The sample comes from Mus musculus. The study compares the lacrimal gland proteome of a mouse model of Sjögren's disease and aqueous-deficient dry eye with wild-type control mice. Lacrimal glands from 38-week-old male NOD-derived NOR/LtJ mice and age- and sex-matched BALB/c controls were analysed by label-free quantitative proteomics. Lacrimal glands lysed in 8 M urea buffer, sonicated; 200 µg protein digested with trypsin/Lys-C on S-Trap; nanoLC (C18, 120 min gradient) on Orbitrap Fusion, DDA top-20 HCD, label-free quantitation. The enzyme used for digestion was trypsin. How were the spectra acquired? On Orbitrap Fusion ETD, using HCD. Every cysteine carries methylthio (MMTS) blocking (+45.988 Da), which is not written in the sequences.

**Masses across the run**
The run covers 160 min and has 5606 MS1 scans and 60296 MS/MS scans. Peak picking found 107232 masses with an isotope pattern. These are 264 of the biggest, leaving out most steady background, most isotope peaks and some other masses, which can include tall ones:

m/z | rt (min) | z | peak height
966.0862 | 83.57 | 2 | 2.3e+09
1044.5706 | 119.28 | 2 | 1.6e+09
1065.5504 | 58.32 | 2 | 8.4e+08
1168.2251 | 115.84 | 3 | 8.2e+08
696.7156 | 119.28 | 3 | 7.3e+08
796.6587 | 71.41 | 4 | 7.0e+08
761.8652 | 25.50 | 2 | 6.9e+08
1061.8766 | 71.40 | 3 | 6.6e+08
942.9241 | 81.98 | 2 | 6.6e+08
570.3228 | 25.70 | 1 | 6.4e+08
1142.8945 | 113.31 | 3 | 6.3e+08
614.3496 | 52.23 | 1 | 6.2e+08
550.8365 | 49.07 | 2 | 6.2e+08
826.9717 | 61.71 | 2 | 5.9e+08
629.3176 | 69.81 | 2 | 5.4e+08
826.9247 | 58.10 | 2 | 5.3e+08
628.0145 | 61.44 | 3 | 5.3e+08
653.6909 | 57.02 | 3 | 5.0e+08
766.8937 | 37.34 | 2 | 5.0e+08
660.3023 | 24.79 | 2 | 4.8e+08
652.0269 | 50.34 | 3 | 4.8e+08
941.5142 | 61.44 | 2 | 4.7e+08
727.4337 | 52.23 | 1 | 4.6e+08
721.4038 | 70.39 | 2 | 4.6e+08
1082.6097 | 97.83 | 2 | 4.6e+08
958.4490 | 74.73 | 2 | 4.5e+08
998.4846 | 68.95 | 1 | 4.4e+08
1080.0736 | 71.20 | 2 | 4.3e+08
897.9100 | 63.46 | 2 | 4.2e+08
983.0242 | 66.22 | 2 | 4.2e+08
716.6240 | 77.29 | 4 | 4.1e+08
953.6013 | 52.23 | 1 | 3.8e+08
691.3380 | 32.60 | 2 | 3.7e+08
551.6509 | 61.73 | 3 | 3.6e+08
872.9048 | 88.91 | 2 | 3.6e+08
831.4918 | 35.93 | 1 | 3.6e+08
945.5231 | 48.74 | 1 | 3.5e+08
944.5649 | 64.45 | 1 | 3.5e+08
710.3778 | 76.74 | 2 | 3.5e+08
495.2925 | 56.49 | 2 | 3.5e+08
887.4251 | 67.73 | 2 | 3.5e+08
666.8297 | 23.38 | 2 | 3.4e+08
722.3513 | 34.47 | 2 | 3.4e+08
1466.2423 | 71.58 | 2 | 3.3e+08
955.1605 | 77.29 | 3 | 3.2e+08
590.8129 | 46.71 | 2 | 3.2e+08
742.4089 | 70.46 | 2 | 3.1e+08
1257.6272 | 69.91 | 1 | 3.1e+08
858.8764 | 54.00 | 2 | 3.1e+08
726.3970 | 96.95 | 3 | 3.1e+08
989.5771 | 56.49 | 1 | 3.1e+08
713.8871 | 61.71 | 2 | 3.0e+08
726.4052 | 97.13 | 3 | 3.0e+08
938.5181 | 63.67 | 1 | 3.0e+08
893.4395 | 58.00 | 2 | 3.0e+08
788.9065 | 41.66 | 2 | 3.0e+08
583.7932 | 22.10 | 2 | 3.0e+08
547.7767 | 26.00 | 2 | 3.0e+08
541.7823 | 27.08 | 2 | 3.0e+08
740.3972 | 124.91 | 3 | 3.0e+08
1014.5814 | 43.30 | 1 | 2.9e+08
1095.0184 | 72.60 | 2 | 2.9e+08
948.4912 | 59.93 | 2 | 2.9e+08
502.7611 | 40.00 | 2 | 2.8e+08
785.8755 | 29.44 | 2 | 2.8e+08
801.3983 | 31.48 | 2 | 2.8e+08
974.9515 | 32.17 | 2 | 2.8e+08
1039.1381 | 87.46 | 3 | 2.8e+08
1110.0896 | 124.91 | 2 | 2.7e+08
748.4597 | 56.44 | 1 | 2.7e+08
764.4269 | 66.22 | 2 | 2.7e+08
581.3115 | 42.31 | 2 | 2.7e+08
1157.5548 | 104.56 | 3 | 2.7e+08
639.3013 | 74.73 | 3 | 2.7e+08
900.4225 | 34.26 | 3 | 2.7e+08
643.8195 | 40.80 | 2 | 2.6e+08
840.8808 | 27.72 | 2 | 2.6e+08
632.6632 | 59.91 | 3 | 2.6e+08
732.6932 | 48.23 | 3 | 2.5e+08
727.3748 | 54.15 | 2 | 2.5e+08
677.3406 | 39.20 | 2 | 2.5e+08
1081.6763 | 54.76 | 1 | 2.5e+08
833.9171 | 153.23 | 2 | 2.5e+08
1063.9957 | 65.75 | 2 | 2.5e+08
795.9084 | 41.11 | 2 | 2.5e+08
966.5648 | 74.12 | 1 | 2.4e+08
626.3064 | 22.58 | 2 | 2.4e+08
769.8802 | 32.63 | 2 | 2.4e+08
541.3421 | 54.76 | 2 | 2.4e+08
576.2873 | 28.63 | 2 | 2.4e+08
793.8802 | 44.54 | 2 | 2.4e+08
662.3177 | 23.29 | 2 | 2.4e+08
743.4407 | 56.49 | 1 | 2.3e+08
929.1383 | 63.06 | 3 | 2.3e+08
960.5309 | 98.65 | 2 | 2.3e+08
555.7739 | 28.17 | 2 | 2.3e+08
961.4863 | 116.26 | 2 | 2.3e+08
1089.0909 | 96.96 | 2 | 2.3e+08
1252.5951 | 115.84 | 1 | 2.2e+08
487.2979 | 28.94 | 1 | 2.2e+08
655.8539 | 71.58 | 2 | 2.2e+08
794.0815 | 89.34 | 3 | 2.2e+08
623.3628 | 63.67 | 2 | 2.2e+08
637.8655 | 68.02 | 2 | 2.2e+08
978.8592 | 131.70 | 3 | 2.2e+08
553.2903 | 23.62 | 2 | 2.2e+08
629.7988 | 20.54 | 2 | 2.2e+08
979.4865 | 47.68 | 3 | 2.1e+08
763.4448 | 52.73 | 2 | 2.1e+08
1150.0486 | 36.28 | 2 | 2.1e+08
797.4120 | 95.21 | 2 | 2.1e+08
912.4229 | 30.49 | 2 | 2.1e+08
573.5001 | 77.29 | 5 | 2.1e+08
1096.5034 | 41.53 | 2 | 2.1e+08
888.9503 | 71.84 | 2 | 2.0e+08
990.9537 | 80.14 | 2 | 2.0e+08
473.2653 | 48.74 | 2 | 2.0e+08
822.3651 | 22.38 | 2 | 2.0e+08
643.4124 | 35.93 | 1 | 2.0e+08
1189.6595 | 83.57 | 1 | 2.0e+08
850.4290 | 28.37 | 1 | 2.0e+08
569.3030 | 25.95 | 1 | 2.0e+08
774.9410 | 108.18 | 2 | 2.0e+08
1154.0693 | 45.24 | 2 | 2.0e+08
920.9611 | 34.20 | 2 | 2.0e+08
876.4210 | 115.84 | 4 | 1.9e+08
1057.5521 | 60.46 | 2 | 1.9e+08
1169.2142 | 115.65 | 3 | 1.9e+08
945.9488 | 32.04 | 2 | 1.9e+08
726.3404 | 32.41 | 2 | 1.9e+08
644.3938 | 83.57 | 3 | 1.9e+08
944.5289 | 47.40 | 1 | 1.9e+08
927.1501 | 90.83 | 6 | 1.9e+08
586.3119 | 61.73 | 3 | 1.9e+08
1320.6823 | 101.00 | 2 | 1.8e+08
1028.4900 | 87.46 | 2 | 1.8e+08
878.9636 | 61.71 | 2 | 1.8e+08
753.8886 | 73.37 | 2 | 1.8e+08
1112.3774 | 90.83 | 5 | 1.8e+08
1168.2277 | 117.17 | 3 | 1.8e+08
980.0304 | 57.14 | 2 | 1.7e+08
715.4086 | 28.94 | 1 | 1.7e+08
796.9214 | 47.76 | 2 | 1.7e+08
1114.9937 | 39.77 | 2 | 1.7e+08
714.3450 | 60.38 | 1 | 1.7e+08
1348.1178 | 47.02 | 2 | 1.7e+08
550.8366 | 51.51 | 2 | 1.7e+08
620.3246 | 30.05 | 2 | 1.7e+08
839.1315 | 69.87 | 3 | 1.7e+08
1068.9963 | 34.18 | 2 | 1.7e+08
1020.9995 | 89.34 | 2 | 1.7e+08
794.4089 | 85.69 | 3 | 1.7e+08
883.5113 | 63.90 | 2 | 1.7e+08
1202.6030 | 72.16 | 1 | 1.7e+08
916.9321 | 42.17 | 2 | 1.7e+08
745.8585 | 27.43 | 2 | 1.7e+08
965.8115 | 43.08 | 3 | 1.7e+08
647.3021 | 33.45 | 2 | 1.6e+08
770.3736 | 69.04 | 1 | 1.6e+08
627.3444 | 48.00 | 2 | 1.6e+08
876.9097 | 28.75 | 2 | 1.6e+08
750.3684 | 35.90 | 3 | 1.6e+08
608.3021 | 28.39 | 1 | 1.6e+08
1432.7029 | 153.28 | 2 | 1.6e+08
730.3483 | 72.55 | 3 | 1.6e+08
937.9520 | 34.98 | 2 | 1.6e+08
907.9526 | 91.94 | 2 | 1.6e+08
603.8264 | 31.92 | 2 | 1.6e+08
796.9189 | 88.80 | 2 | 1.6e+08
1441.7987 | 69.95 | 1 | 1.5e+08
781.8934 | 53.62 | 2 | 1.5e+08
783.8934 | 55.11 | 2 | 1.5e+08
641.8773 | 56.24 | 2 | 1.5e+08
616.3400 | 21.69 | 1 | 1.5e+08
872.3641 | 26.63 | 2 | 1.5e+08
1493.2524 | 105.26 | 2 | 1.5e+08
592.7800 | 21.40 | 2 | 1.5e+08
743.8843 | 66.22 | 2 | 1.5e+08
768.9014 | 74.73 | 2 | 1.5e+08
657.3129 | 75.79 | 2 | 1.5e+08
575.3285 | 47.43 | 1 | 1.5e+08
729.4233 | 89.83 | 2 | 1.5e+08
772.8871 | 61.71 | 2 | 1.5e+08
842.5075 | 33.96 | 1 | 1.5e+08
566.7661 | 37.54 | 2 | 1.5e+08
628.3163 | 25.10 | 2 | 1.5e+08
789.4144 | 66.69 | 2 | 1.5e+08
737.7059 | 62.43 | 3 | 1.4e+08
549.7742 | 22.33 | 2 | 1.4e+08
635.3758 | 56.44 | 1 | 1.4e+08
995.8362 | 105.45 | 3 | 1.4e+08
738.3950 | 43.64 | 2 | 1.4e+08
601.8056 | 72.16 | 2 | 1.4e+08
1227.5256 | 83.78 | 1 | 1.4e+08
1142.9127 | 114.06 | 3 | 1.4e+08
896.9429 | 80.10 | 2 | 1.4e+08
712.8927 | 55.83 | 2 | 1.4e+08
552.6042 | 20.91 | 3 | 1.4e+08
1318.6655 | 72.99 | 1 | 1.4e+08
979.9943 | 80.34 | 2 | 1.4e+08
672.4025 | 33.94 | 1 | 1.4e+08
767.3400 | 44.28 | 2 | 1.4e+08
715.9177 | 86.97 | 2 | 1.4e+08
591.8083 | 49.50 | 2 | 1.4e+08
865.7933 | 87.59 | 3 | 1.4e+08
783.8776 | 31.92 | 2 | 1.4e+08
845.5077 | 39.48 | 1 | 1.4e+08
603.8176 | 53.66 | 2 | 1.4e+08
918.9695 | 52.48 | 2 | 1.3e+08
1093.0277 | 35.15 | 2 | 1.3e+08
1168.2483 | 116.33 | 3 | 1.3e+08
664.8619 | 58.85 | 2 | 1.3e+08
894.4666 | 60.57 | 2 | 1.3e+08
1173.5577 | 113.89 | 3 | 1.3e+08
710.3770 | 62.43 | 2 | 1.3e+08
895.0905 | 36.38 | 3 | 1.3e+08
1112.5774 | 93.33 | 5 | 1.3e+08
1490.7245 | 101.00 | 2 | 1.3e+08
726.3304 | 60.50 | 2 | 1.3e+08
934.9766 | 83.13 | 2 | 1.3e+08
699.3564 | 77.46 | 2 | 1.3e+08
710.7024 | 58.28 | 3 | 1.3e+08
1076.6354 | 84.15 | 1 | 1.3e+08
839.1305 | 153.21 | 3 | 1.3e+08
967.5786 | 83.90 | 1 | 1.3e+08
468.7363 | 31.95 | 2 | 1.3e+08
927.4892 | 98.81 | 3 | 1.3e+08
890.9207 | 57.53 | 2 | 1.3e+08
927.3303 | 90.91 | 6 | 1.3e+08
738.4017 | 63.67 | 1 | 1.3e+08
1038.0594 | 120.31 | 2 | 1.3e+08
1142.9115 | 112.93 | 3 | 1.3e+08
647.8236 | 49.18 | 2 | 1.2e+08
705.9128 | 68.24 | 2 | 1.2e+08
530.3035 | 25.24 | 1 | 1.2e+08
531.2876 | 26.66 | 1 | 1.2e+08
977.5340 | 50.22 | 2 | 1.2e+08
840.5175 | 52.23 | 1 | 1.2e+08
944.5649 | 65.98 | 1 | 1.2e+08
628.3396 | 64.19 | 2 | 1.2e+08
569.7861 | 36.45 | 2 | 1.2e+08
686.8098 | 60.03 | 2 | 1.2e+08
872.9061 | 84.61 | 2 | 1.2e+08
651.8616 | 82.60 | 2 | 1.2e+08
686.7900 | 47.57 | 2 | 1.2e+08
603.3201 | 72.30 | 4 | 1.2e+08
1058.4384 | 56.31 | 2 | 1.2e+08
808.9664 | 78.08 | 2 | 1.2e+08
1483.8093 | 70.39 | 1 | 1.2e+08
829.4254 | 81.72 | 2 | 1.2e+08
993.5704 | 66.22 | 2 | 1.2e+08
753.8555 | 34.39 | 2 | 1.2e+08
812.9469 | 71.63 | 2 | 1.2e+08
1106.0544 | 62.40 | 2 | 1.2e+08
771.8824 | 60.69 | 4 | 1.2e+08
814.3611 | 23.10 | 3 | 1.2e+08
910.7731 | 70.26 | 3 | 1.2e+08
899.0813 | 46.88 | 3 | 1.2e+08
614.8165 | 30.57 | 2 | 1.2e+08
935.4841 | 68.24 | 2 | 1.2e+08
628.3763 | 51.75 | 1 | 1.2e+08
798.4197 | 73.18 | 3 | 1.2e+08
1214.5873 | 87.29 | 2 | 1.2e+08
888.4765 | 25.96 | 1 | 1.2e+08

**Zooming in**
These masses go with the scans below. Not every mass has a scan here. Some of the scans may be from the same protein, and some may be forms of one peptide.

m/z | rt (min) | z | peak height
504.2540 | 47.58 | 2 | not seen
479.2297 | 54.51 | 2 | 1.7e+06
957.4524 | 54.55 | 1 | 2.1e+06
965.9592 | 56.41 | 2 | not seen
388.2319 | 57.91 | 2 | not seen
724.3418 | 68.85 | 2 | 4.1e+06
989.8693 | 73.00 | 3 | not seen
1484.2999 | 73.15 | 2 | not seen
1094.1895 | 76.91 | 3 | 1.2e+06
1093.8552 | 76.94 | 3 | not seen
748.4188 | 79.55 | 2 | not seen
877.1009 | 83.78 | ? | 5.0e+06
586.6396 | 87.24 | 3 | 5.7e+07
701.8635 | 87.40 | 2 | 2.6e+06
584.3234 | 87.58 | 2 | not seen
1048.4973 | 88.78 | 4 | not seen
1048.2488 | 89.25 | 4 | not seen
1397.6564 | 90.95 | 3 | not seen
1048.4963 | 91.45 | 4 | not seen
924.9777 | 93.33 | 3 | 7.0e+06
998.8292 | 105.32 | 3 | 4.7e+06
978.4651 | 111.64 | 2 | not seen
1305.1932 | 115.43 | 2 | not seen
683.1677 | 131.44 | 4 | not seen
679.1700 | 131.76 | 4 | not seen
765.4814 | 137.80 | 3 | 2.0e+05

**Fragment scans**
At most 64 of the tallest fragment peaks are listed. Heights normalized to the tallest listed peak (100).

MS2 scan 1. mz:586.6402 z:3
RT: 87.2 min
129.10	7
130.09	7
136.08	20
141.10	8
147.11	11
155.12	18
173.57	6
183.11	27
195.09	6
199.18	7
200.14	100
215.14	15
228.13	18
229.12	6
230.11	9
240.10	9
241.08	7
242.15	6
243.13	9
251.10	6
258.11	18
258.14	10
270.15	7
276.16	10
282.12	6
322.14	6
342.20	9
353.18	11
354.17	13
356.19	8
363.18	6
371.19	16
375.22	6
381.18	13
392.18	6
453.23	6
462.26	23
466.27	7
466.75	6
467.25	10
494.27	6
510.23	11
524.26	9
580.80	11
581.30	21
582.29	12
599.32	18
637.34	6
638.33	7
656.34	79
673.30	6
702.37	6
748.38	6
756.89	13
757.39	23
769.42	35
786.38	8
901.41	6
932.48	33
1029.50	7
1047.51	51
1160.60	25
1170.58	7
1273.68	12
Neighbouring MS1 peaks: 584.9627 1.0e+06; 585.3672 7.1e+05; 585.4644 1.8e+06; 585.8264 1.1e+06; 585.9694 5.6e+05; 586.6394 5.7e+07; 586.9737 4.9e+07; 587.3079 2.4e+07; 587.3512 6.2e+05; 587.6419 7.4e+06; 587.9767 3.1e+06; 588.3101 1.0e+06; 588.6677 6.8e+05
Peak identities: 147.11 y1 +K, 276.16 y2 +E, 375.22 y3 +V, 462.26 y4 +S, 599.32 y5 +H, 656.34 y6 +G, 769.42 y7 +I, 932.48 y8 +Y, 466.75 y8 2+, 1047.51 y9 +D, 524.26 y9 2+, 1160.60 y10 +L, 580.80 y10 2+, 1273.68 y11 +L, 637.34 y11 2+, 228.13 b2 +NL, 356.19 b3 +Q, 129.10 y1-H2O, 130.09 y1-NH3, 258.14 y2-H2O, 582.29 y5-NH3, 638.33 y6-H2O, 1029.50 y9-H2O, 756.89 y13-H2O 2+, 757.39 y13-NH3 2+, 581.30 b5-NH3, 200.14 a2, 195.09 internal GH, 215.14 internal EL-CO, 229.12 internal LD, 230.11 internal QE-CO, 240.10 internal QE-H2O, 242.15 internal LQ, 243.13 internal EL, 258.11 internal QE, 282.12 internal GHS, 342.20 internal LLD, 353.18 internal LQE-H2O, 371.19 internal LQE, 392.18 internal LDY, 136.08 Imm-Y
Matches:
* NLQELLDYIGHSVEK (confidence 80%)
* NLQEILDYIGHSVEK (confidence 15%)
Source protein: Cytochrome P450 (Cyp2b10, G3X8Q9)

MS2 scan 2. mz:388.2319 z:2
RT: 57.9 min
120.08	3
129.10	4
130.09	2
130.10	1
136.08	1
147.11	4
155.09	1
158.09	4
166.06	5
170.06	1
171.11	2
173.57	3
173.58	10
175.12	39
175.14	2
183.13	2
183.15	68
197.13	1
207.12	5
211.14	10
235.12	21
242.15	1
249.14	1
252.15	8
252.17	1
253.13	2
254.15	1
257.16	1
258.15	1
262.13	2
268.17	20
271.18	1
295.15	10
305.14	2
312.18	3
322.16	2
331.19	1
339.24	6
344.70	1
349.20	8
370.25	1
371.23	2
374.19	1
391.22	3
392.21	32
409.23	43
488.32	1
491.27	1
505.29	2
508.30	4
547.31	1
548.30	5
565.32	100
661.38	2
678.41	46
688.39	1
Peak identities: 175.12 y1 +R, 312.18 y2 +H, 409.23 y3 +P, 508.30 y4 +V, 565.32 y5 +G, 678.41 y6 +I, 211.14 b2 +PI, 268.17 b3 +G, 158.09 y1-NH3, 295.15 y2-NH3, 392.21 y3-NH3, 491.27 y4-NH3, 548.30 y5-NH3, 661.38 y6-NH3, 183.15 a2, 171.11 internal IG, 197.13 internal VP, 207.12 internal PH-CO, 235.12 internal PH, 254.15 internal GVP
Matches:
* PIGVPHR (confidence 99%)
Source protein: Cytochrome P450 (Cyp2b10, G3X8Q9)

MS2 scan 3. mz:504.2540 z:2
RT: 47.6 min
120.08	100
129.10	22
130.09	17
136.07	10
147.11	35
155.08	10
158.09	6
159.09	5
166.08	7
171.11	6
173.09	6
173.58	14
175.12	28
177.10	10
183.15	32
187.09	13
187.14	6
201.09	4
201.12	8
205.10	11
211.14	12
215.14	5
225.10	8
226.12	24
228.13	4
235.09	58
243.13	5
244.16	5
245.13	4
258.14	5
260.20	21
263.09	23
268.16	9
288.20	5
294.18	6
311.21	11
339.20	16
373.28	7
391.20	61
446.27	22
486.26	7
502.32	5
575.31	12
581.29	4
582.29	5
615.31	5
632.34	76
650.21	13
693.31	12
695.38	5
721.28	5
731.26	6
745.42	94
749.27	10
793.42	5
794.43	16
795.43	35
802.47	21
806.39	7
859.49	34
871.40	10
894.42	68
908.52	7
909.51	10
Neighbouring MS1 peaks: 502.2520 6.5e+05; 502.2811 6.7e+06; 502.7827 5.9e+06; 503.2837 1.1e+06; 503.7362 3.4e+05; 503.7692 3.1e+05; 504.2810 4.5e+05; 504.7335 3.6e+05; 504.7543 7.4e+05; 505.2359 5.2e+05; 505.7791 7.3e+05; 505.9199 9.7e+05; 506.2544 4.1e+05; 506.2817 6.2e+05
Peak identities: 175.12 y1 +R, 446.27 y4 +SIA, 575.31 y5 +E, 632.34 y6 +G, 745.42 y7 +L, 894.42 y8 +C, 263.09 b2 +IC, 158.09 y1-NH3, 615.31 y6-NH3, 235.09 a2
Matches:
* ICLGESIAR (confidence 99%)
Source protein: Cytochrome P450 (Cyp2b10, G3X8Q9) (or a close relative)
Probable second peptide in the scan: FGGGSVELLK, charge 2, m/z 503.78; its peaks: 147.11 y1, 205.10 b2, 260.20 y2, 373.28 y3, 502.32 y4, 802.47 y8, 859.49 y9

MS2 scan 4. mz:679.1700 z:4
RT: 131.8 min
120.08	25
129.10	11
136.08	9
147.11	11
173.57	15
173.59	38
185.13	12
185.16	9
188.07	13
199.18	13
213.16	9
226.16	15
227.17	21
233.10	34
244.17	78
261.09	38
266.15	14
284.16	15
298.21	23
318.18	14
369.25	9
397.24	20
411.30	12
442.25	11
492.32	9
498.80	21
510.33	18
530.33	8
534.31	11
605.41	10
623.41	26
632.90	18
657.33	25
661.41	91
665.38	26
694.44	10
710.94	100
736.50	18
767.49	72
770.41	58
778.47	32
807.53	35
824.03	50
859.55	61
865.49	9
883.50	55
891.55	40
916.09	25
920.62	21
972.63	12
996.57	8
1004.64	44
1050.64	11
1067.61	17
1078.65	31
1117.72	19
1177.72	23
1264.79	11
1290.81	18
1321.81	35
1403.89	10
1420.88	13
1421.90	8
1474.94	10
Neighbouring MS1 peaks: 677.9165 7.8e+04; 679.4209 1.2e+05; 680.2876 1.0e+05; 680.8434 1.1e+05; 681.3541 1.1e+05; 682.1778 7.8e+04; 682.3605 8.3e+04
Peak identities: 147.11 y1 +K, 244.17 y2 +P, 665.38 y6, 778.47 y7 +L, 891.55 y8 +L, 1004.64 y9 +L, 1117.72 y10 +L, 1264.79 y11 +F, 632.90 y11 2+, 1321.81 y12 +G, 661.41 y12 2+, 1420.88 y13 +V, 710.94 y13 2+, 767.49 y14 2+ +L, 824.03 y15 2+ +L, 859.55 y16 2+ +A, 916.09 y17 2+ +L, 972.63 y18 2+ +L, 261.09 b2 +ME, 657.33 b6, 770.41 b7 +L, 883.50 b8 +L, 996.57 b9 +L, 1067.61 b10 +A, 129.10 y1-H2O, 226.16 y2-H2O, 865.49 b8-H2O, 233.10 a2, 185.13 internal LA, 185.16 internal VL-CO, 199.18 internal LL-CO, 213.16 internal VL, 227.17 internal LL, 266.15 internal PSV-H2O, 284.16 internal PSV, 298.21 internal LLA, 318.18 internal GFL, 397.24 internal PSVL, 411.30 internal LLLA, 510.33 internal PSVLL, 623.41 internal PSVLLL, 120.08 Imm-F
Matches:
* MEPSVLLLLALLVGFLLLLARGHPK (confidence 99%)
Source protein: Cytochrome P450 (Cyp2b10, G3X8Q9)

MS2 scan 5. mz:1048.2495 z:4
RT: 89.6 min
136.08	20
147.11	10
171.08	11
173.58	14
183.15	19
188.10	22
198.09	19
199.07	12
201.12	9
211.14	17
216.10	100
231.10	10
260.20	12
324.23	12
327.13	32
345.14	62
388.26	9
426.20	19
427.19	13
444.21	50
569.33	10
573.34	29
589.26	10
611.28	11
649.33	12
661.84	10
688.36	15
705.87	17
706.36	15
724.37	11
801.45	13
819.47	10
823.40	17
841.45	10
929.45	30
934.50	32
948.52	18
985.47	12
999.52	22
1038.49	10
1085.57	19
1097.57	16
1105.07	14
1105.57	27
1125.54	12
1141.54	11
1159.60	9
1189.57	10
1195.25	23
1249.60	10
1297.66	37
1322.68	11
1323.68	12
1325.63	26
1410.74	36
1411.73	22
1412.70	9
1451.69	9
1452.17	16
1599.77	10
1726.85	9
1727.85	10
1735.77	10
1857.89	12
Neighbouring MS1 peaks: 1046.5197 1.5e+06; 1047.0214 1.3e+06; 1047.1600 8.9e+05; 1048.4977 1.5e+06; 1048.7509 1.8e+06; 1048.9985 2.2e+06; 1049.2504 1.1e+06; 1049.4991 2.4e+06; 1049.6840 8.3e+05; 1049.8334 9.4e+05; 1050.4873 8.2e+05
Peak identities: 147.11 y1 +K, 260.20 y2 +L, 388.26 y4 +GA, 573.34 y6 +AN, 688.36 y7 +D, 801.45 y8 +L, 948.52 y9 +F, 1085.57 y10 +H, 1297.66 y12 +PD, 649.33 y12 2+, 706.36 y13 2+ +N, 823.40 y15 2+ +SF, 1857.89 y17 +PD, 929.45 y17 2+, 1325.63 y23 2+, 1195.25 y32 3+, 1249.60 y33 3+ +Y, 216.10 b2 +NT, 345.14 b3 +E, 444.21 b4 +V, 198.09 b2-H2O, 199.07 b2-NH3, 327.13 b3-H2O, 426.20 b4-H2O, 427.19 b4-NH3, 589.26 b5-H2O, 999.52 b9-H2O, 188.10 a2, 183.15 internal PI-CO, 201.12 internal LS, 211.14 internal PI, 231.10 internal TE, 324.23 internal PIL, 569.33 internal PILSSA, 136.08 Imm-Y
Matches:
* NTEVYPILSSALHDPQYFEQPDSFNPDHFLDANGALK (confidence 99%)
Source protein: Cytochrome P450 (Cyp2b10, G3X8Q9)

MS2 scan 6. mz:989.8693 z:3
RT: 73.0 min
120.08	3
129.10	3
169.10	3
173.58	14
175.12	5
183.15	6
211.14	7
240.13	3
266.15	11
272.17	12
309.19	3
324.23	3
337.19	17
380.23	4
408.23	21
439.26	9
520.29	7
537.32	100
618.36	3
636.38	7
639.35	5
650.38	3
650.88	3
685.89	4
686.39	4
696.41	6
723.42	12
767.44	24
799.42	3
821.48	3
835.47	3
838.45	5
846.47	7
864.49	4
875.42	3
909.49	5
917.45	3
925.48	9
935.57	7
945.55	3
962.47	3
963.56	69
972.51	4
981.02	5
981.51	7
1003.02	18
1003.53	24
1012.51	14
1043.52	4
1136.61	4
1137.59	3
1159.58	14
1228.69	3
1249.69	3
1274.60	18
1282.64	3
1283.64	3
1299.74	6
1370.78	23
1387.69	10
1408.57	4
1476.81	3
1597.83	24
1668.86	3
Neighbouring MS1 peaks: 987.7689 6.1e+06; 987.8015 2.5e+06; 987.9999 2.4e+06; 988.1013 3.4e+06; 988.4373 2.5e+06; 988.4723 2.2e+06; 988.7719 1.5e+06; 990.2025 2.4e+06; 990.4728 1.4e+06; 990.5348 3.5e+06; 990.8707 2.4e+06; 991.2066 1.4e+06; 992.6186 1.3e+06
Peak identities: 175.12 y1 +R, 272.17 y2 +P, 537.32 y5 +PPA, 636.38 y6 +V, 723.42 y7 +S, 838.45 y8 +D, 925.48 y9 +S, 1012.51 y10 +S, 1159.58 y11 +F, 1274.60 y12 +D, 1387.69 y13 +L, 1597.83 y15 +PL, 799.42 y15 2+, 1668.86 y16 +A, 1003.02 y20 2+, 1136.61 y23 2+ +APV, 696.41 b8, 767.44 b9 +A, 864.49 b10 +P, 963.56 b11 +V, 1299.74 b15, 650.38 b15 2+, 1370.78 b16 +A, 685.89 b16 2+, 520.29 y5-NH3, 408.23 b5-NH3, 945.55 b11-H2O, 935.57 a11, 169.10 internal PA, 183.15 internal PL-CO, 211.14 internal PL, 240.13 internal PAA, 266.15 internal PPA, 324.23 internal PLL, 337.19 internal PPAA, 439.26 internal PLLD, 120.08 Imm-F, 650.88 b15 2+ iso1, 686.39 b16 2+ iso1, 1003.53 y20 2+ iso1
Matches:
* KPAAGLSAAPVPPAAAPLLDFSSDSVPPAPR (confidence 99%)
Source protein: Reticulon-4 (Rtn4, Q99P72)

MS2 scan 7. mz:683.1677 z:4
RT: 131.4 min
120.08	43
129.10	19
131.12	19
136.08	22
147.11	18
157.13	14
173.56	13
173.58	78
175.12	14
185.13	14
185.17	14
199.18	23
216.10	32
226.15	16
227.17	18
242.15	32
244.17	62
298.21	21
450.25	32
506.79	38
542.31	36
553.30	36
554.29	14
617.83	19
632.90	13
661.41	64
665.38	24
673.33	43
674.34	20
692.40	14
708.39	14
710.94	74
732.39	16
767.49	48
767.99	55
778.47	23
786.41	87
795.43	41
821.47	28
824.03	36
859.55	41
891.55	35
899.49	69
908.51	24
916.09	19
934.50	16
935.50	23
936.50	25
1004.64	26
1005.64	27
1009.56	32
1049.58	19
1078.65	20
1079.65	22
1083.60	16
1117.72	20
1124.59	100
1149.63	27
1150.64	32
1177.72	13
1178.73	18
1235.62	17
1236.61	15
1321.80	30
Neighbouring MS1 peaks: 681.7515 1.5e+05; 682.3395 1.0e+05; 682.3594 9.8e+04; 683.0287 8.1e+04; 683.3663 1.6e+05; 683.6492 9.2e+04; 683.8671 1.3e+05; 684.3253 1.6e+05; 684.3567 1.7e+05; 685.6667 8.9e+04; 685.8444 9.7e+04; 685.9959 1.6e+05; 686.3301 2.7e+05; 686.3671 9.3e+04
Against scan 4, this peptide measures about 15.99 Da heavier. Shared peaks include that scan's y11 2+, y12, y12 2+, y13 2+, y14 2+, y15 2+, y16 2+ and y17 2+. Shifted by that mass: that scan's b6 to 673.33, b7 to 786.41, b8 to 899.49, b10 to 1083.60.
Peak identities: 147.11 y1 +K, 244.17 y2 +P, 665.38 y6, 778.47 y7 +L, 891.55 y8 +L, 1004.64 y9 +L, 1117.72 y10 +L, 632.90 y11 2+ +F, 1321.80 y12 +G, 661.41 y12 2+, 710.94 y13 2+ +V, 767.49 y14 2+ +L, 824.03 y15 2+ +L, 859.55 y16 2+ +A, 916.09 y17 2+ +L, 673.33 b6, 786.41 b7 +L, 899.49 b8 +L, 1083.60 b10 +LA, 129.10 y1-H2O, 226.15 y2-H2O, 157.13 internal LA-CO, 185.13 internal LA, 199.18 internal LL-CO, 227.17 internal LL, 298.21 internal LLA, 120.08 Imm-F, 767.99 y14 2+ iso1, 1005.64 y9 iso1
Matches:
* M[Oxidation]EPSVLLLLALLVGFLLLLARGHPK (confidence 99%)
Source protein: Cytochrome P450 (Cyp2b10, G3X8Q9)

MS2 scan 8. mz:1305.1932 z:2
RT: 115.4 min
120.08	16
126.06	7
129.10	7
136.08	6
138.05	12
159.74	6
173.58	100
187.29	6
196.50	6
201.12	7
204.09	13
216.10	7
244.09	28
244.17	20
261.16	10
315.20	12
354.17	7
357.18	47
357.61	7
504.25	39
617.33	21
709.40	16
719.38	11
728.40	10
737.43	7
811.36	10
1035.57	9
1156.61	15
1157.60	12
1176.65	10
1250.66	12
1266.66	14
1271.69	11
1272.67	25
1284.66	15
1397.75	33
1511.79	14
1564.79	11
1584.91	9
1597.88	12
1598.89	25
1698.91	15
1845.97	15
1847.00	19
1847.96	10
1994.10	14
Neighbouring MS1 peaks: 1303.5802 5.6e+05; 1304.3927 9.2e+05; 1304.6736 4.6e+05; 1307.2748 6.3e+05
Peak identities: 244.17 y2 +PK, 315.20 y3 +A, 709.40 y7, 1156.61 y11, 1284.66 y12 +Q, 1397.75 y13 +L, 1597.88 y15 +SI, 1698.91 y16 +T, 1845.97 y17 +F, 244.09 b2 +NE, 357.18 b3 +L, 504.25 b4 +F, 617.33 b5 +L, 129.10 y1-H2O, 1266.66 y12-H2O, 216.10 a2, 201.12 internal SI, 261.16 internal LF, 120.08 Imm-F
Matches:
* NELFLFFTSILQNFSVASHVAPK (confidence 99%)
Source protein: Cytochrome P450 (Cyp2b10, G3X8Q9)

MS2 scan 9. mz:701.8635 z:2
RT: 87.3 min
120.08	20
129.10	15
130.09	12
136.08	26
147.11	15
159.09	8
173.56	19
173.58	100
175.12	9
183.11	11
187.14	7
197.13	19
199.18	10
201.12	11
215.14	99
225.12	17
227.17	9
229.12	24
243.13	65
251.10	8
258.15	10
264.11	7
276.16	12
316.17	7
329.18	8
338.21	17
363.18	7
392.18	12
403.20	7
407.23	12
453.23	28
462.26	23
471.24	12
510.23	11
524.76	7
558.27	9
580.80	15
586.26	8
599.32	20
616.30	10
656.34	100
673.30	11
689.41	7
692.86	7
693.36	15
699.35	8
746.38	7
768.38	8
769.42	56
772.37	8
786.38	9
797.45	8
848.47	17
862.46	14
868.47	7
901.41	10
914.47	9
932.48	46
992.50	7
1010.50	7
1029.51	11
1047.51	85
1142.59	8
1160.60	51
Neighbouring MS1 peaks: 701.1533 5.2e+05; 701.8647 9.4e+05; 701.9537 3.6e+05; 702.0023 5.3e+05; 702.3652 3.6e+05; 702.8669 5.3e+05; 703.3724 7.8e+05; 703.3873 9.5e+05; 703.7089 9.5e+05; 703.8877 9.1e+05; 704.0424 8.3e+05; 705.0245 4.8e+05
Peak identities: 147.11 y1 +K, 276.16 y2 +E, 462.26 y4 +SV, 599.32 y5 +H, 656.34 y6 +G, 769.42 y7 +I, 932.48 y8 +Y, 1047.51 y9 +D, 1160.60 y10 +L, 580.80 y10 2+, 243.13 b2 +EL, 471.24 b4 +LD, 129.10 y1-H2O, 130.09 y1-NH3, 258.15 y2-H2O, 914.47 y8-H2O, 1029.51 y9-H2O, 1142.59 y10-H2O, 225.12 b2-H2O, 338.21 b3-H2O, 453.23 b4-H2O, 616.30 b5-H2O, 1010.50 b9-H2O, 215.14 a2, 692.86 parent-H2O 2+, 693.36 parent-NH3 2+, 199.18 internal LL-CO, 201.12 internal LD-CO, 227.17 internal LL, 229.12 internal LD, 392.18 internal LDY, 136.08 Imm-Y
Matches:
* ELLDYIGHSVEK (confidence 80%)
* EILDYIGHSVEK (confidence 20%)
Source protein: Cytochrome P450 (Cyp2b10, G3X8Q9)

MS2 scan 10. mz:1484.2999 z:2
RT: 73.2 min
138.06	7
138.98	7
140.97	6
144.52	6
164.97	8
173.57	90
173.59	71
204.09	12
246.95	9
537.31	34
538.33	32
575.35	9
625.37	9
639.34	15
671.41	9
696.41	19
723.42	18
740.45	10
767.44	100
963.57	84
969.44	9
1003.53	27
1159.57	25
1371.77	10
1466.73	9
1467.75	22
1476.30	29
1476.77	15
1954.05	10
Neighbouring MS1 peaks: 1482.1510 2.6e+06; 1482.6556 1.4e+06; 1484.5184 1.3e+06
Same neutral mass as scan 6, in a different charge state and at about the same time. Recurring here: scan 6's b8, b9, b11, y5, y7 and y11.
Peak identities: 537.31 y5, 723.42 y7 +SV, 1159.57 y11, 538.33 b6, 625.37 b7 +S, 696.41 b8 +A, 767.44 b9 +A, 963.57 b11 +PV
Matches:
* KPAAGLSAAPVPPAAAPLLDFSSDSVPPAPR (confidence 90%)
Source protein: Reticulon-4 (Rtn4, Q99P72)

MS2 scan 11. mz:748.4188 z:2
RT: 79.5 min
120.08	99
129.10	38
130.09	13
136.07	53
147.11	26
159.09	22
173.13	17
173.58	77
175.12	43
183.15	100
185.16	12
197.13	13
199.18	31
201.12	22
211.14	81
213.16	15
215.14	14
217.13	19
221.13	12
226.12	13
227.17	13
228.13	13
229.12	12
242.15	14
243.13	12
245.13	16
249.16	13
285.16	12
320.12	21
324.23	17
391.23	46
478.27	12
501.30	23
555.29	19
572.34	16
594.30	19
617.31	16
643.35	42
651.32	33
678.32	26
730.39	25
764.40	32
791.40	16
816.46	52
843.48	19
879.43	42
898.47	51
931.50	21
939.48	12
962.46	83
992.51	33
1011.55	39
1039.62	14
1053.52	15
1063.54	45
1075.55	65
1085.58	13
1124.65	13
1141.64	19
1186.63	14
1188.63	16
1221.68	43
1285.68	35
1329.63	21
Peak identities: 175.12 y1 +R, 678.32 y5, 791.40 y6 +L, 962.46 y8 +GN, 1075.55 y9 +L, 1188.63 y10 +L, 1285.68 y11 +P, 643.35 y11 2+, 211.14 b2 +PL, 898.47 y8-CH4SO, 1011.55 y9-CH4SO, 1221.68 y11-CH4SO, 183.15 a2, 285.16 internal LGN, 324.23 internal LPL
Matches:
* PLPLLGNLLQM[Oxidation]DR (confidence 99%)
Source protein: Cytochrome P450 (Cyp2b10, G3X8Q9) (or a close relative)

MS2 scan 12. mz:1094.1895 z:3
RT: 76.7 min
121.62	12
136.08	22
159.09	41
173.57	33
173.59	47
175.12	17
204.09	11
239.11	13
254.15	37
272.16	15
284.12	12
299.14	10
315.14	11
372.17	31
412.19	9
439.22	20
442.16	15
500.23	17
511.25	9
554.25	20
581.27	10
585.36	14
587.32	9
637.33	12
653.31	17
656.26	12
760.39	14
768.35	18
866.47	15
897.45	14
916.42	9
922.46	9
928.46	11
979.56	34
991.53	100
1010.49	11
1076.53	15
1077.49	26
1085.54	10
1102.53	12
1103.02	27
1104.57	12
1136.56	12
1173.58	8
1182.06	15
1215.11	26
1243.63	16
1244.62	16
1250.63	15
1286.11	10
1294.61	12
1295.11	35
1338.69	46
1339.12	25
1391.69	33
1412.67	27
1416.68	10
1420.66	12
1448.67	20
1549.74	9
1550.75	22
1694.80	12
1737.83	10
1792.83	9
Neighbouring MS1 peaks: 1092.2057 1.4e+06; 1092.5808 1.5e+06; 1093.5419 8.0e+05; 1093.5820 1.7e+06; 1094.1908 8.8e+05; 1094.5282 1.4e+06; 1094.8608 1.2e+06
Peak identities: 175.12 y1 +R, 760.39 y7, 897.45 y8 +H, 1244.62 y11 +AFQ[Deamidated], 1416.68 y13 +GD, 1694.80 y15 +FM, 916.42 y16 2+ +H, 1103.02 y19 2+ +PLY, 1182.06 y21 2+ +GT, 1295.11 y23 2+ +PE, 1448.67 y26 2+ +GYS, 272.16 b3 +GTL, 1076.53 b11, 1173.58 b12 +P, 1286.11 y23-H2O 2+, 254.15 b3-H2O, 587.32 b6-H2O, 1339.12 b25-H2O 2+, 284.12 internal PEG, 136.08 Imm-Y
Matches:
* GTLIGYSPEGTPLYHFMGDAFQ[Deamidated]HSSQSVPR (confidence 85%)
Source protein: Proton-coupled zinc antiporter SLC30A5 (Slc30a5, Q8R4H9)

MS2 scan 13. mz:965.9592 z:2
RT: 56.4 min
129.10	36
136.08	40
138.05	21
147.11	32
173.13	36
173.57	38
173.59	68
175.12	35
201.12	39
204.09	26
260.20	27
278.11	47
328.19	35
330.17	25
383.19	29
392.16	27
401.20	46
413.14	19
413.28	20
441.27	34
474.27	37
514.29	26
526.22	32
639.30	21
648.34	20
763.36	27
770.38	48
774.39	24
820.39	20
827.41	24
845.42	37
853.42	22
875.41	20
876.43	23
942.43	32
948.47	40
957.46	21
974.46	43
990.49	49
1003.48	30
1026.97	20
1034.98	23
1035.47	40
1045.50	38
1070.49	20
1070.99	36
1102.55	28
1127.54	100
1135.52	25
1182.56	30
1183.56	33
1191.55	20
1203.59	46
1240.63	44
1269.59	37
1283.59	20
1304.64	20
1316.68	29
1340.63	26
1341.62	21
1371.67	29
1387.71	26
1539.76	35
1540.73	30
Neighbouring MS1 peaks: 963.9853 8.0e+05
Peak identities: 147.11 y1 +K, 260.20 y2 +L, 648.34 y5 +QEM, 763.36 y6 +D, 990.49 y8 +NI, 1127.54 y9 +H, 1240.63 y10 +L, 1371.67 y11 +M, 1539.76 y13 +PA, 770.38 y13 2+, 827.41 y14 2+ +N, 278.11 b2 +YN, 392.16 b3 +N, 1283.59 b11, 129.10 y1-H2O, 875.41 y15-H2O 2+, 136.08 Imm-Y
Matches:
* YNNPAMLHNIDQEMLK (confidence 99%)
Source protein: COP9 signalosome complex subunit 3 (Cops3, O88543)
Probable second peptide in the scan: SIEALLEAGQAQDTQASHAEANQQQTR, charge 3, m/z 965.80; its peaks: 175.12 y1, 201.12 b2, 330.17 b3, 401.20 b4, 514.29 b5, 774.39 y6, 845.42 y7, 974.46 y8, 1045.50 y9, 1182.56 y10, 1269.59 y11

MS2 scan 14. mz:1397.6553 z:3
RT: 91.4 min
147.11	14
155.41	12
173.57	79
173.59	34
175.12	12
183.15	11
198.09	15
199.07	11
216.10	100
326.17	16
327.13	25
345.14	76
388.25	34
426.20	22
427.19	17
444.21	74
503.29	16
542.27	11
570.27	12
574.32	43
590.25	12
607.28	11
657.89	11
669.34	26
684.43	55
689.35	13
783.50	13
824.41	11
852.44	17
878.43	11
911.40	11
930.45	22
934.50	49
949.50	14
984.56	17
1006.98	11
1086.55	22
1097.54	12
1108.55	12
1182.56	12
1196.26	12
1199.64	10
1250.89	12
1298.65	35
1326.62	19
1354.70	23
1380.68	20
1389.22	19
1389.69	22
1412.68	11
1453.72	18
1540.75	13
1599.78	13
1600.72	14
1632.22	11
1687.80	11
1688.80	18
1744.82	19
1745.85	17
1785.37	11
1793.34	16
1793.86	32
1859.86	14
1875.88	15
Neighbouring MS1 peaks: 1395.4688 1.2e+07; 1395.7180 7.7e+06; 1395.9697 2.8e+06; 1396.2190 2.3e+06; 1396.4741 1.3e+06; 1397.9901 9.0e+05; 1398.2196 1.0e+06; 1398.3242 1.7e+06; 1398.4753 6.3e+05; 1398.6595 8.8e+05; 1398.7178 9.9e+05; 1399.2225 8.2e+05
Compared with scan 5, the neutral mass is about 0.98 Da heavier. Shared peaks include that scan's b2, b3, b4, y1 and y4. Shifted by that mass: that scan's y6 to 574.32, y7 to 689.35, y9 to 949.50, y10 to 1086.55, y12 to 1298.65.
Peak identities: 147.11 y1 +K, 388.25 y4 +GAL, 503.29 y5 +N[Deamidated], 574.32 y6 +A, 689.35 y7 +D, 949.50 y9 +FL, 1086.55 y10 +H, 1298.65 y12 +PD, 1412.68 y13 +N, 1687.80 y30 2+, 216.10 b2 +NT, 345.14 b3 +E, 444.21 b4 +V, 607.28 b5 +Y, 1540.75 b14, 198.09 b2-H2O, 199.07 b2-NH3, 327.13 b3-H2O, 426.20 b4-H2O, 427.19 b4-NH3, 590.25 b5-NH3
Matches:
* NTEVYPILSSALHDPQYFEQPDSFNPDHFLDAN[Deamidated]GALK (confidence 90%)
Source protein: Cytochrome P450 (Cyp2b10, G3X8Q9)

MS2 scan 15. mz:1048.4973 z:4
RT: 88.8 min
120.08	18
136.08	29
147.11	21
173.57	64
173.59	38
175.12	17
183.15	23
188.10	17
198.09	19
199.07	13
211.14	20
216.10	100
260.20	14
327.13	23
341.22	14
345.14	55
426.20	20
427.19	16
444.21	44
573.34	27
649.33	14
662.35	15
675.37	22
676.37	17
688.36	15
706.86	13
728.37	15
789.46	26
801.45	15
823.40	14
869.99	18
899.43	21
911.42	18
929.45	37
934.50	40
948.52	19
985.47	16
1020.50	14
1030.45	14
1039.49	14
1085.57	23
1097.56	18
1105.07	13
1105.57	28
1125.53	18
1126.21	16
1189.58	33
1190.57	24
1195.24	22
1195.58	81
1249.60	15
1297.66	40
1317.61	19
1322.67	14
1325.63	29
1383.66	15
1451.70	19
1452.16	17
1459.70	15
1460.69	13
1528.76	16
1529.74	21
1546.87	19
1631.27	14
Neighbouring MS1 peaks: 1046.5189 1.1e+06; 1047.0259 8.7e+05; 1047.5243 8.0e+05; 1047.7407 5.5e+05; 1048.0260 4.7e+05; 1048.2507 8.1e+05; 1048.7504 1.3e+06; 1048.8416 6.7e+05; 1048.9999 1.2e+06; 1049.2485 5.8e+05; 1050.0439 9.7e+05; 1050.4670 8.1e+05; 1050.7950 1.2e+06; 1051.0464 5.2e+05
Peak identities: 147.11 y1 +K, 260.20 y2 +L, 573.34 y6, 688.36 y7 +D, 801.45 y8 +L, 948.52 y9 +F, 1085.57 y10 +H, 1297.66 y12 +PD, 649.33 y12 2+, 823.40 y15 2+ +SFN, 929.45 y17 2+ +PD, 1325.63 y23 2+, 1195.24 y32 3+, 1249.60 y33 3+ +Y, 216.10 b2 +NT, 345.14 b3 +E, 444.21 b4 +V, 198.09 b2-H2O, 199.07 b2-NH3, 327.13 b3-H2O, 426.20 b4-H2O, 427.19 b4-NH3, 188.10 a2, 183.15 internal PI-CO, 211.14 internal PI, 120.08 Imm-F, 136.08 Imm-Y, 1195.58 y32 3+ iso1
Matches:
* NTEVYPILSSALHDPQYFEQPDSFNPDHFLDANGALK as its M+1 isotope (confidence 80%)
Source protein: Cytochrome P450 (Cyp2b10, G3X8Q9), if the peptide is right

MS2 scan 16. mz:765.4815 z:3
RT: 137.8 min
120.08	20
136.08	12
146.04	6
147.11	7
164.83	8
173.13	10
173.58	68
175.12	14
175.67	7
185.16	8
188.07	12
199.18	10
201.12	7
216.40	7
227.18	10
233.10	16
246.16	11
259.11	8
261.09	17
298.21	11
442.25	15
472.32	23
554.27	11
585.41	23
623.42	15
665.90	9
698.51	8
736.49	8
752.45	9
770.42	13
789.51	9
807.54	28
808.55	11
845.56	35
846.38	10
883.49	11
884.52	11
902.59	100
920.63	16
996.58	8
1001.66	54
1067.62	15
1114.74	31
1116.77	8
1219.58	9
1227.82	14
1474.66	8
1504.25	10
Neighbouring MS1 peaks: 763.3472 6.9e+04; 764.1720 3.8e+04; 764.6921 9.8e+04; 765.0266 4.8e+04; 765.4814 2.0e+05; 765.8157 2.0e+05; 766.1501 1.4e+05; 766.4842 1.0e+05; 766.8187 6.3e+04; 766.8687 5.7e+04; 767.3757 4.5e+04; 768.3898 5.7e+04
Relative to scan 4, this peptide measures about 419.23 Da lighter. Recurring here: scan 4's b2, b7, b8, b9 and b10. Moved by the same mass: that scan's y6 to 246.16 (y2 here), y8 to 472.32 (y4 here), y9 to 585.41 (y5 here), y11 to 845.56 (y7 here), y12 to 902.59 (y8 here).
Peak identities: 175.12 y1 +R, 246.16 y2 +A, 472.32 y4 +LL, 585.41 y5 +L, 845.56 y7 +FL, 902.59 y8 +G, 1001.66 y9 +V, 1114.74 y10 +L, 1227.82 y11 +L, 261.09 b2 +ME, 770.42 b7, 883.49 b8 +L, 996.58 b9 +L, 1067.62 b10 +A, 233.10 a2, 199.18 internal LL-CO, 227.18 internal LL, 298.21 internal LLA, 120.08 Imm-F
Matches:
* MEPSVLLLLALLVGFLLLLAR (confidence 99%)
Source protein: Cytochrome P450 (Cyp2b10, G3X8Q9)

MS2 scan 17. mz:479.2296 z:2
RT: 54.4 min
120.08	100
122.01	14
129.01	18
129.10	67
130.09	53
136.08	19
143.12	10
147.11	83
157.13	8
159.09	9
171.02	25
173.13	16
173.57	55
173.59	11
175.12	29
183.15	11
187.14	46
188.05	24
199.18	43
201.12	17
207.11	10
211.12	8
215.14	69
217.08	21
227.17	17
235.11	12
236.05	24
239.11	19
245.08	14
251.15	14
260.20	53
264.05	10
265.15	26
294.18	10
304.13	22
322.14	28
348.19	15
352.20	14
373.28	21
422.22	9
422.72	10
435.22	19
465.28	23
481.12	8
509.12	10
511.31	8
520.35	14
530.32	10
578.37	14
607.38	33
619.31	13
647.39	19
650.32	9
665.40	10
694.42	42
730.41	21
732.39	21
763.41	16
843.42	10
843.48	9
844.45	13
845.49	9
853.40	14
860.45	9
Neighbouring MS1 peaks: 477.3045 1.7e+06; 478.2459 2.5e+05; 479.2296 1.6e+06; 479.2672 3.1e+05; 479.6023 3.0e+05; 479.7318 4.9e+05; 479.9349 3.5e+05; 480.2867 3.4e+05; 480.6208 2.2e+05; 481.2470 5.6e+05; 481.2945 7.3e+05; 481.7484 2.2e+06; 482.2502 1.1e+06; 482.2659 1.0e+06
Peak identities: 147.11 y1 +K, 260.20 y2 +I, 373.28 y3 +L, 520.35 y4 +F, 607.38 y5 +S, 694.42 y6 +S, 843.42 y7 +C, 264.05 b2 +NC, 129.10 y1-H2O, 130.09 y1-NH3, 236.05 a2, 304.13 internal SSF-H2O, 322.14 internal SSF, 348.19 internal SFL, 435.22 internal SSFL, 120.08 Imm-F
Matches:
* NCSSFLIK (confidence 99%)
Source protein: Large ribosomal subunit protein eL28 (Rpl28, P41105)

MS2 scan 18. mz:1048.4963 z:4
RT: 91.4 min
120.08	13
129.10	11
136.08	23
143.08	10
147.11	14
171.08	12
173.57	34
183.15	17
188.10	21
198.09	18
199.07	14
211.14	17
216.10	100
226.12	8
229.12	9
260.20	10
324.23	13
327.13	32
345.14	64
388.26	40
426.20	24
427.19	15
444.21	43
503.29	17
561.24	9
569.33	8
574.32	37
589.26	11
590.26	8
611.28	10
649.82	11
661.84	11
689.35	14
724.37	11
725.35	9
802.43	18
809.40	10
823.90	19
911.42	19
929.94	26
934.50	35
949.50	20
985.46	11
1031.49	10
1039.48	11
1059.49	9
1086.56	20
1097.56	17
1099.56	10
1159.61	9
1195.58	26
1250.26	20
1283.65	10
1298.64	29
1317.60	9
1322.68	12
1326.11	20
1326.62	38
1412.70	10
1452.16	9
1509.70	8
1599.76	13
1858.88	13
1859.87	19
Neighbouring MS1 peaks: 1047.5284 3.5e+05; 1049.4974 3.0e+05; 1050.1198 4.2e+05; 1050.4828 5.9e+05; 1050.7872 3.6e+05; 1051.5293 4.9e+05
Same neutral mass as scan 14, in a different charge state and at about the same time. Recurring here: scan 14's y4, y5, y6, y7, y9, y10, y12 and y13.
Peak identities: 147.11 y1 +K, 260.20 y2 +L, 388.26 y4 +GA, 503.29 y5 +N[Deamidated], 574.32 y6 +A, 689.35 y7 +D, 802.43 y8 +L, 949.50 y9 +F, 1086.56 y10 +H, 1298.64 y12 +PD, 649.82 y12 2+, 1412.70 y13 +N, 823.90 y15 2+ +SF, 1858.88 y17 +PD, 929.94 y17 2+, 1326.11 y23 2+, 1452.16 y25 2+ +HD, 1195.58 y32 3+, 216.10 b2 +NT, 345.14 b3 +E, 444.21 b4 +V, 129.10 y1-H2O, 985.46 y18-NH3 2+, 1317.60 y23-NH3 2+, 198.09 b2-H2O, 199.07 b2-NH3, 327.13 b3-H2O, 426.20 b4-H2O, 427.19 b4-NH3, 589.26 b5-H2O, 188.10 a2, 183.15 internal PI-CO, 211.14 internal PI, 226.12 internal PQ, 229.12 internal EV, 324.23 internal PIL, 120.08 Imm-F, 136.08 Imm-Y, 1326.62 y23 2+ iso1, 1859.87 y17 iso1
Matches:
* NTEVYPILSSALHDPQYFEQPDSFNPDHFLDAN[Deamidated]GALK (confidence 98%)
Source protein: Cytochrome P450 (Cyp2b10, G3X8Q9)

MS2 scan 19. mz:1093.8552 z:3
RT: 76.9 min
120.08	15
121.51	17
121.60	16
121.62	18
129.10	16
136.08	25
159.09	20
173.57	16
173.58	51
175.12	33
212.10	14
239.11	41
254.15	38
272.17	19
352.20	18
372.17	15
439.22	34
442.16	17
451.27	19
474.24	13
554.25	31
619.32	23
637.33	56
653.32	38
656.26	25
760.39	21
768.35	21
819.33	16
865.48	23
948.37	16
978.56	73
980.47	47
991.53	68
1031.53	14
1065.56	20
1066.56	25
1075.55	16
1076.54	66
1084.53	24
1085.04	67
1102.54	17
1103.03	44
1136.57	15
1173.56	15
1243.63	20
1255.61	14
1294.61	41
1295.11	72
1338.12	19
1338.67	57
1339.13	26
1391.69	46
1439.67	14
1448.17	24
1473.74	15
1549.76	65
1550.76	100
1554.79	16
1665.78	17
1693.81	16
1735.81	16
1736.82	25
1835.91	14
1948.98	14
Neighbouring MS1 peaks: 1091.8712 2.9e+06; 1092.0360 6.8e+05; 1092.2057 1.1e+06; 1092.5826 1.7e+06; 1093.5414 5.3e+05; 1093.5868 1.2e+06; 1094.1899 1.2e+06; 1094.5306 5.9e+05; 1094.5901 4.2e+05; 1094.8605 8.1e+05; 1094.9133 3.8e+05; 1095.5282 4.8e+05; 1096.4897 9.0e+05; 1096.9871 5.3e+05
Relative to scan 12, the neutral mass is about 1.00 Da lighter. The peaks in common include that scan's b11, b12, y1 and y7. Moved by the same mass, divided by the ion's charge: scan 12's y11 to 1243.63, y15 to 1693.81, y19 2+ to 1102.54, y23 2+ to 1294.61, y26 2+ to 1448.17.
Peak identities: 175.12 y1 +R, 272.17 y2 +P, 760.39 y7, 1243.63 y11, 1693.81 y15, 1102.54 y19 2+, 1294.61 y23 2+, 1338.12 y24 2+ +S, 1448.17 y26 2+ +GY, 1076.54 b11, 1173.56 b12 +P, 1439.67 y26-NH3 2+, 254.15 b3-H2O, 1295.11 b24-H2O 2+, 1339.13 b25-NH3 2+, 120.08 Imm-F, 136.08 Imm-Y
Matches:
* GTLIGYSPEGTPLYHFMGDAFQHSSQSVPR (confidence 90%)
Source protein: Proton-coupled zinc antiporter SLC30A5 (Slc30a5, Q8R4H9)

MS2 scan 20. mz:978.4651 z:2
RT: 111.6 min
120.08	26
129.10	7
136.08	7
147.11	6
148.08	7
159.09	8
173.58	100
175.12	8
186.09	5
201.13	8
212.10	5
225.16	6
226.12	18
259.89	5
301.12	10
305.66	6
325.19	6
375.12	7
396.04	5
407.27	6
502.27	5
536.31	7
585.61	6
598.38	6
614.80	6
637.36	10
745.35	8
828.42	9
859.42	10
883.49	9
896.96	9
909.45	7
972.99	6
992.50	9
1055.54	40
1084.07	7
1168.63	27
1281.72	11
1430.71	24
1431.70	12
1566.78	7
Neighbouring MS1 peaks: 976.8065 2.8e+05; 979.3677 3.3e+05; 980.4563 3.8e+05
Peak identities: 147.11 y1 +K, 407.27 y3 +FL, 536.31 y4 +E, 637.36 y5 +T, 883.49 y7 +FV, 1055.54 y9 +GD, 1168.63 y10 +L, 1281.72 y11 +L, 1430.71 y12 +C, 828.42 y14 2+ +PQ, 301.12 b3 +ADN, 129.10 y1-H2O, 375.12 internal PQC, 120.08 Imm-F
Matches:
* ADNPQCLLGDFVTEFLK (confidence 99%)
Source protein: Rab3 GTPase-activating protein catalytic subunit (Rab3gap1, Q80UJ7)

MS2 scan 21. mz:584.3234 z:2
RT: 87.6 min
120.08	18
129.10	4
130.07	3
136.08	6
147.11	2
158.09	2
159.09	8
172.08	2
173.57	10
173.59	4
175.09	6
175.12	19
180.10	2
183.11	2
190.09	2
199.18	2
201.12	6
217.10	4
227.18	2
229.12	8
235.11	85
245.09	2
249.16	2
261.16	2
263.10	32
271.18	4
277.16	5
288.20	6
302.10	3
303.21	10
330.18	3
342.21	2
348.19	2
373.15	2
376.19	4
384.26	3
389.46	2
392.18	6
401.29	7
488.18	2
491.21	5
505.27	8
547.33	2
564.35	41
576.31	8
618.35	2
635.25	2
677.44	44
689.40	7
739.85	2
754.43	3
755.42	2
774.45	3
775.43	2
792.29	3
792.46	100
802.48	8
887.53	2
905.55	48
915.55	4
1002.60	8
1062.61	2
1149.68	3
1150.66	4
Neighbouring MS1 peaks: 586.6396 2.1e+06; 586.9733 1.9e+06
Peak identities: 175.12 y1 +R, 288.20 y2 +L, 401.29 y3 +L, 564.35 y4 +Y, 677.44 y5 +I, 792.46 y6 +D, 905.55 y7 +I, 263.10 b2 +DF, 376.19 b3 +I, 491.21 b4 +D, 158.09 y1-NH3, 271.18 y2-NH3, 384.26 y3-NH3, 547.33 y4-NH3, 774.45 y6-H2O, 775.43 y6-NH3, 245.09 b2-H2O, 235.11 a2, 348.19 a3, 199.18 internal LL-CO, 201.12 internal ID-CO, 227.18 internal LL, 229.12 internal ID, 249.16 internal IY-CO, 261.16 internal FI, 277.16 internal IY, 342.21 internal IDI, 392.18 internal DIY, 505.27 internal IDIY, 120.08 Imm-F, 136.08 Imm-Y
Matches:
* DFIDIYLLR (confidence 99%)
Source protein: Cytochrome P450 (Cyp2b10, G3X8Q9)

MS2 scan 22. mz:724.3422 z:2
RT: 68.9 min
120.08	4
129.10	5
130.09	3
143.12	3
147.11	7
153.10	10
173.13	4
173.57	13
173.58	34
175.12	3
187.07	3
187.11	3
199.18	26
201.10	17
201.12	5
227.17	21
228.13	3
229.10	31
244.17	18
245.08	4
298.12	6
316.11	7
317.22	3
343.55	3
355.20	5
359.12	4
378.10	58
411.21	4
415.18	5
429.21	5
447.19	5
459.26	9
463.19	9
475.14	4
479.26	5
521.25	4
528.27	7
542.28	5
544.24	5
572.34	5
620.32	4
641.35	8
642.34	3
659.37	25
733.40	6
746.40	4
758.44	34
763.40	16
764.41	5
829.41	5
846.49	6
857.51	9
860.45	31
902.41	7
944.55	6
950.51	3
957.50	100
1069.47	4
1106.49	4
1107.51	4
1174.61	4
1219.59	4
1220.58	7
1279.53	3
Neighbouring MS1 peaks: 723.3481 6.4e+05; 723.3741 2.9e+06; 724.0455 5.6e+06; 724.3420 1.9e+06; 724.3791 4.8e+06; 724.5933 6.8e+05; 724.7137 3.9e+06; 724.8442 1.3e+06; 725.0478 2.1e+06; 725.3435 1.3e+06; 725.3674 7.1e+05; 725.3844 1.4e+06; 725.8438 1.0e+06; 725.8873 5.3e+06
Peak identities: 147.11 y1 +K, 317.22 y3 +LG, 763.40 y7, 860.45 y8 +P, 957.50 y9 +P, 479.26 y9 2+, 1219.59 y11 +CI, 229.10 b2 +PM, 378.10 b3 +C, 129.10 y1-H2O, 130.09 y1-NH3, 187.11 y2-NH3, 201.10 a2, 187.07 internal AD, 447.19 internal PYAD, 544.24 internal PPYAD
Matches:
* PMCIPPPYADLGK (confidence 99%)
Source protein: Non-selective voltage-gated ion channel VDAC2 (Vdac2, Q60930)

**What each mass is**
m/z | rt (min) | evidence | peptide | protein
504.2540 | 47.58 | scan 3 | ICLGESIAR | Cyp2b10 (or a close relative)
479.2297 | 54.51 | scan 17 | NCSSFLIK | Rpl28
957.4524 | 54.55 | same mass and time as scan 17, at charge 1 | NCSSFLIK | Rpl28
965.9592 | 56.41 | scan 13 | YNNPAMLHNIDQEMLK | Cops3
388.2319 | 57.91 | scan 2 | PIGVPHR | Cyp2b10
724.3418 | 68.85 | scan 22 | PMCIPPPYADLGK | Vdac2
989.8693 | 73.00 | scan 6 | KPAAGLSAAPVPPAAAPLLDFSSDSVPPAPR | Rtn4
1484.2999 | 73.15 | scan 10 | KPAAGLSAAPVPPAAAPLLDFSSDSVPPAPR | Rtn4
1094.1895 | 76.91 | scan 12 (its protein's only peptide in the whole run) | GTLIGYSPEGTPLYHFMGDAFQ[Deamidated]HSSQSVPR | Slc30a5 (rests on one peptide)
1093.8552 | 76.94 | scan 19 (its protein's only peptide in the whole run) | GTLIGYSPEGTPLYHFMGDAFQHSSQSVPR | Slc30a5 (rests on one peptide)
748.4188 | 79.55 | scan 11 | PLPLLGNLLQM[Oxidation]DR | Cyp2b10 (or a close relative)
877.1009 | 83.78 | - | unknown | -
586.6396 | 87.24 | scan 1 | NLQELLDYIGHSVEK (I or L uncertain) | Cyp2b10
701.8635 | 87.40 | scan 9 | ELLDYIGHSVEK (I or L uncertain) | Cyp2b10
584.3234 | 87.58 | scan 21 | DFIDIYLLR | Cyp2b10
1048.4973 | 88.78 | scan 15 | NTEVYPILSSALHDPQYFEQPDSFNPDHFLDANGALK as its M+1 isotope (uncertain) | Cyp2b10, if the peptide is right
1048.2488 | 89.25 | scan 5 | NTEVYPILSSALHDPQYFEQPDSFNPDHFLDANGALK | Cyp2b10
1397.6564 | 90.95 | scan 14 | NTEVYPILSSALHDPQYFEQPDSFNPDHFLDAN[Deamidated]GALK | Cyp2b10
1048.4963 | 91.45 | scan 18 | NTEVYPILSSALHDPQYFEQPDSFNPDHFLDAN[Deamidated]GALK | Cyp2b10
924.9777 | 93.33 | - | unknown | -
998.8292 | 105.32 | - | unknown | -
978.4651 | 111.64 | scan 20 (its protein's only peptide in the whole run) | ADNPQCLLGDFVTEFLK | Rab3gap1 (rests on one peptide)
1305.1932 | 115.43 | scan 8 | NELFLFFTSILQNFSVASHVAPK | Cyp2b10
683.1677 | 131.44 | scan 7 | M[Oxidation]EPSVLLLLALLVGFLLLLARGHPK | Cyp2b10
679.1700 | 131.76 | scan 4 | MEPSVLLLLALLVGFLLLLARGHPK | Cyp2b10
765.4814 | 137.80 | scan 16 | MEPSVLLLLALLVGFLLLLAR | Cyp2b10

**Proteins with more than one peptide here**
- Scans 1, 2, 3, 4, 5, 7, 8, 9, 11, 14, 16, 18 and 21: 10 peptides of Cytochrome P450 (Cyp2b10, G3X8Q9). These scans cover residues 1-25, 36-48, 237-251, 263-271, 364-370, 385-421 and 444-475 of its 500 residues. 2 of the peptides could also come from a close relative. Scan 15 may belong here too.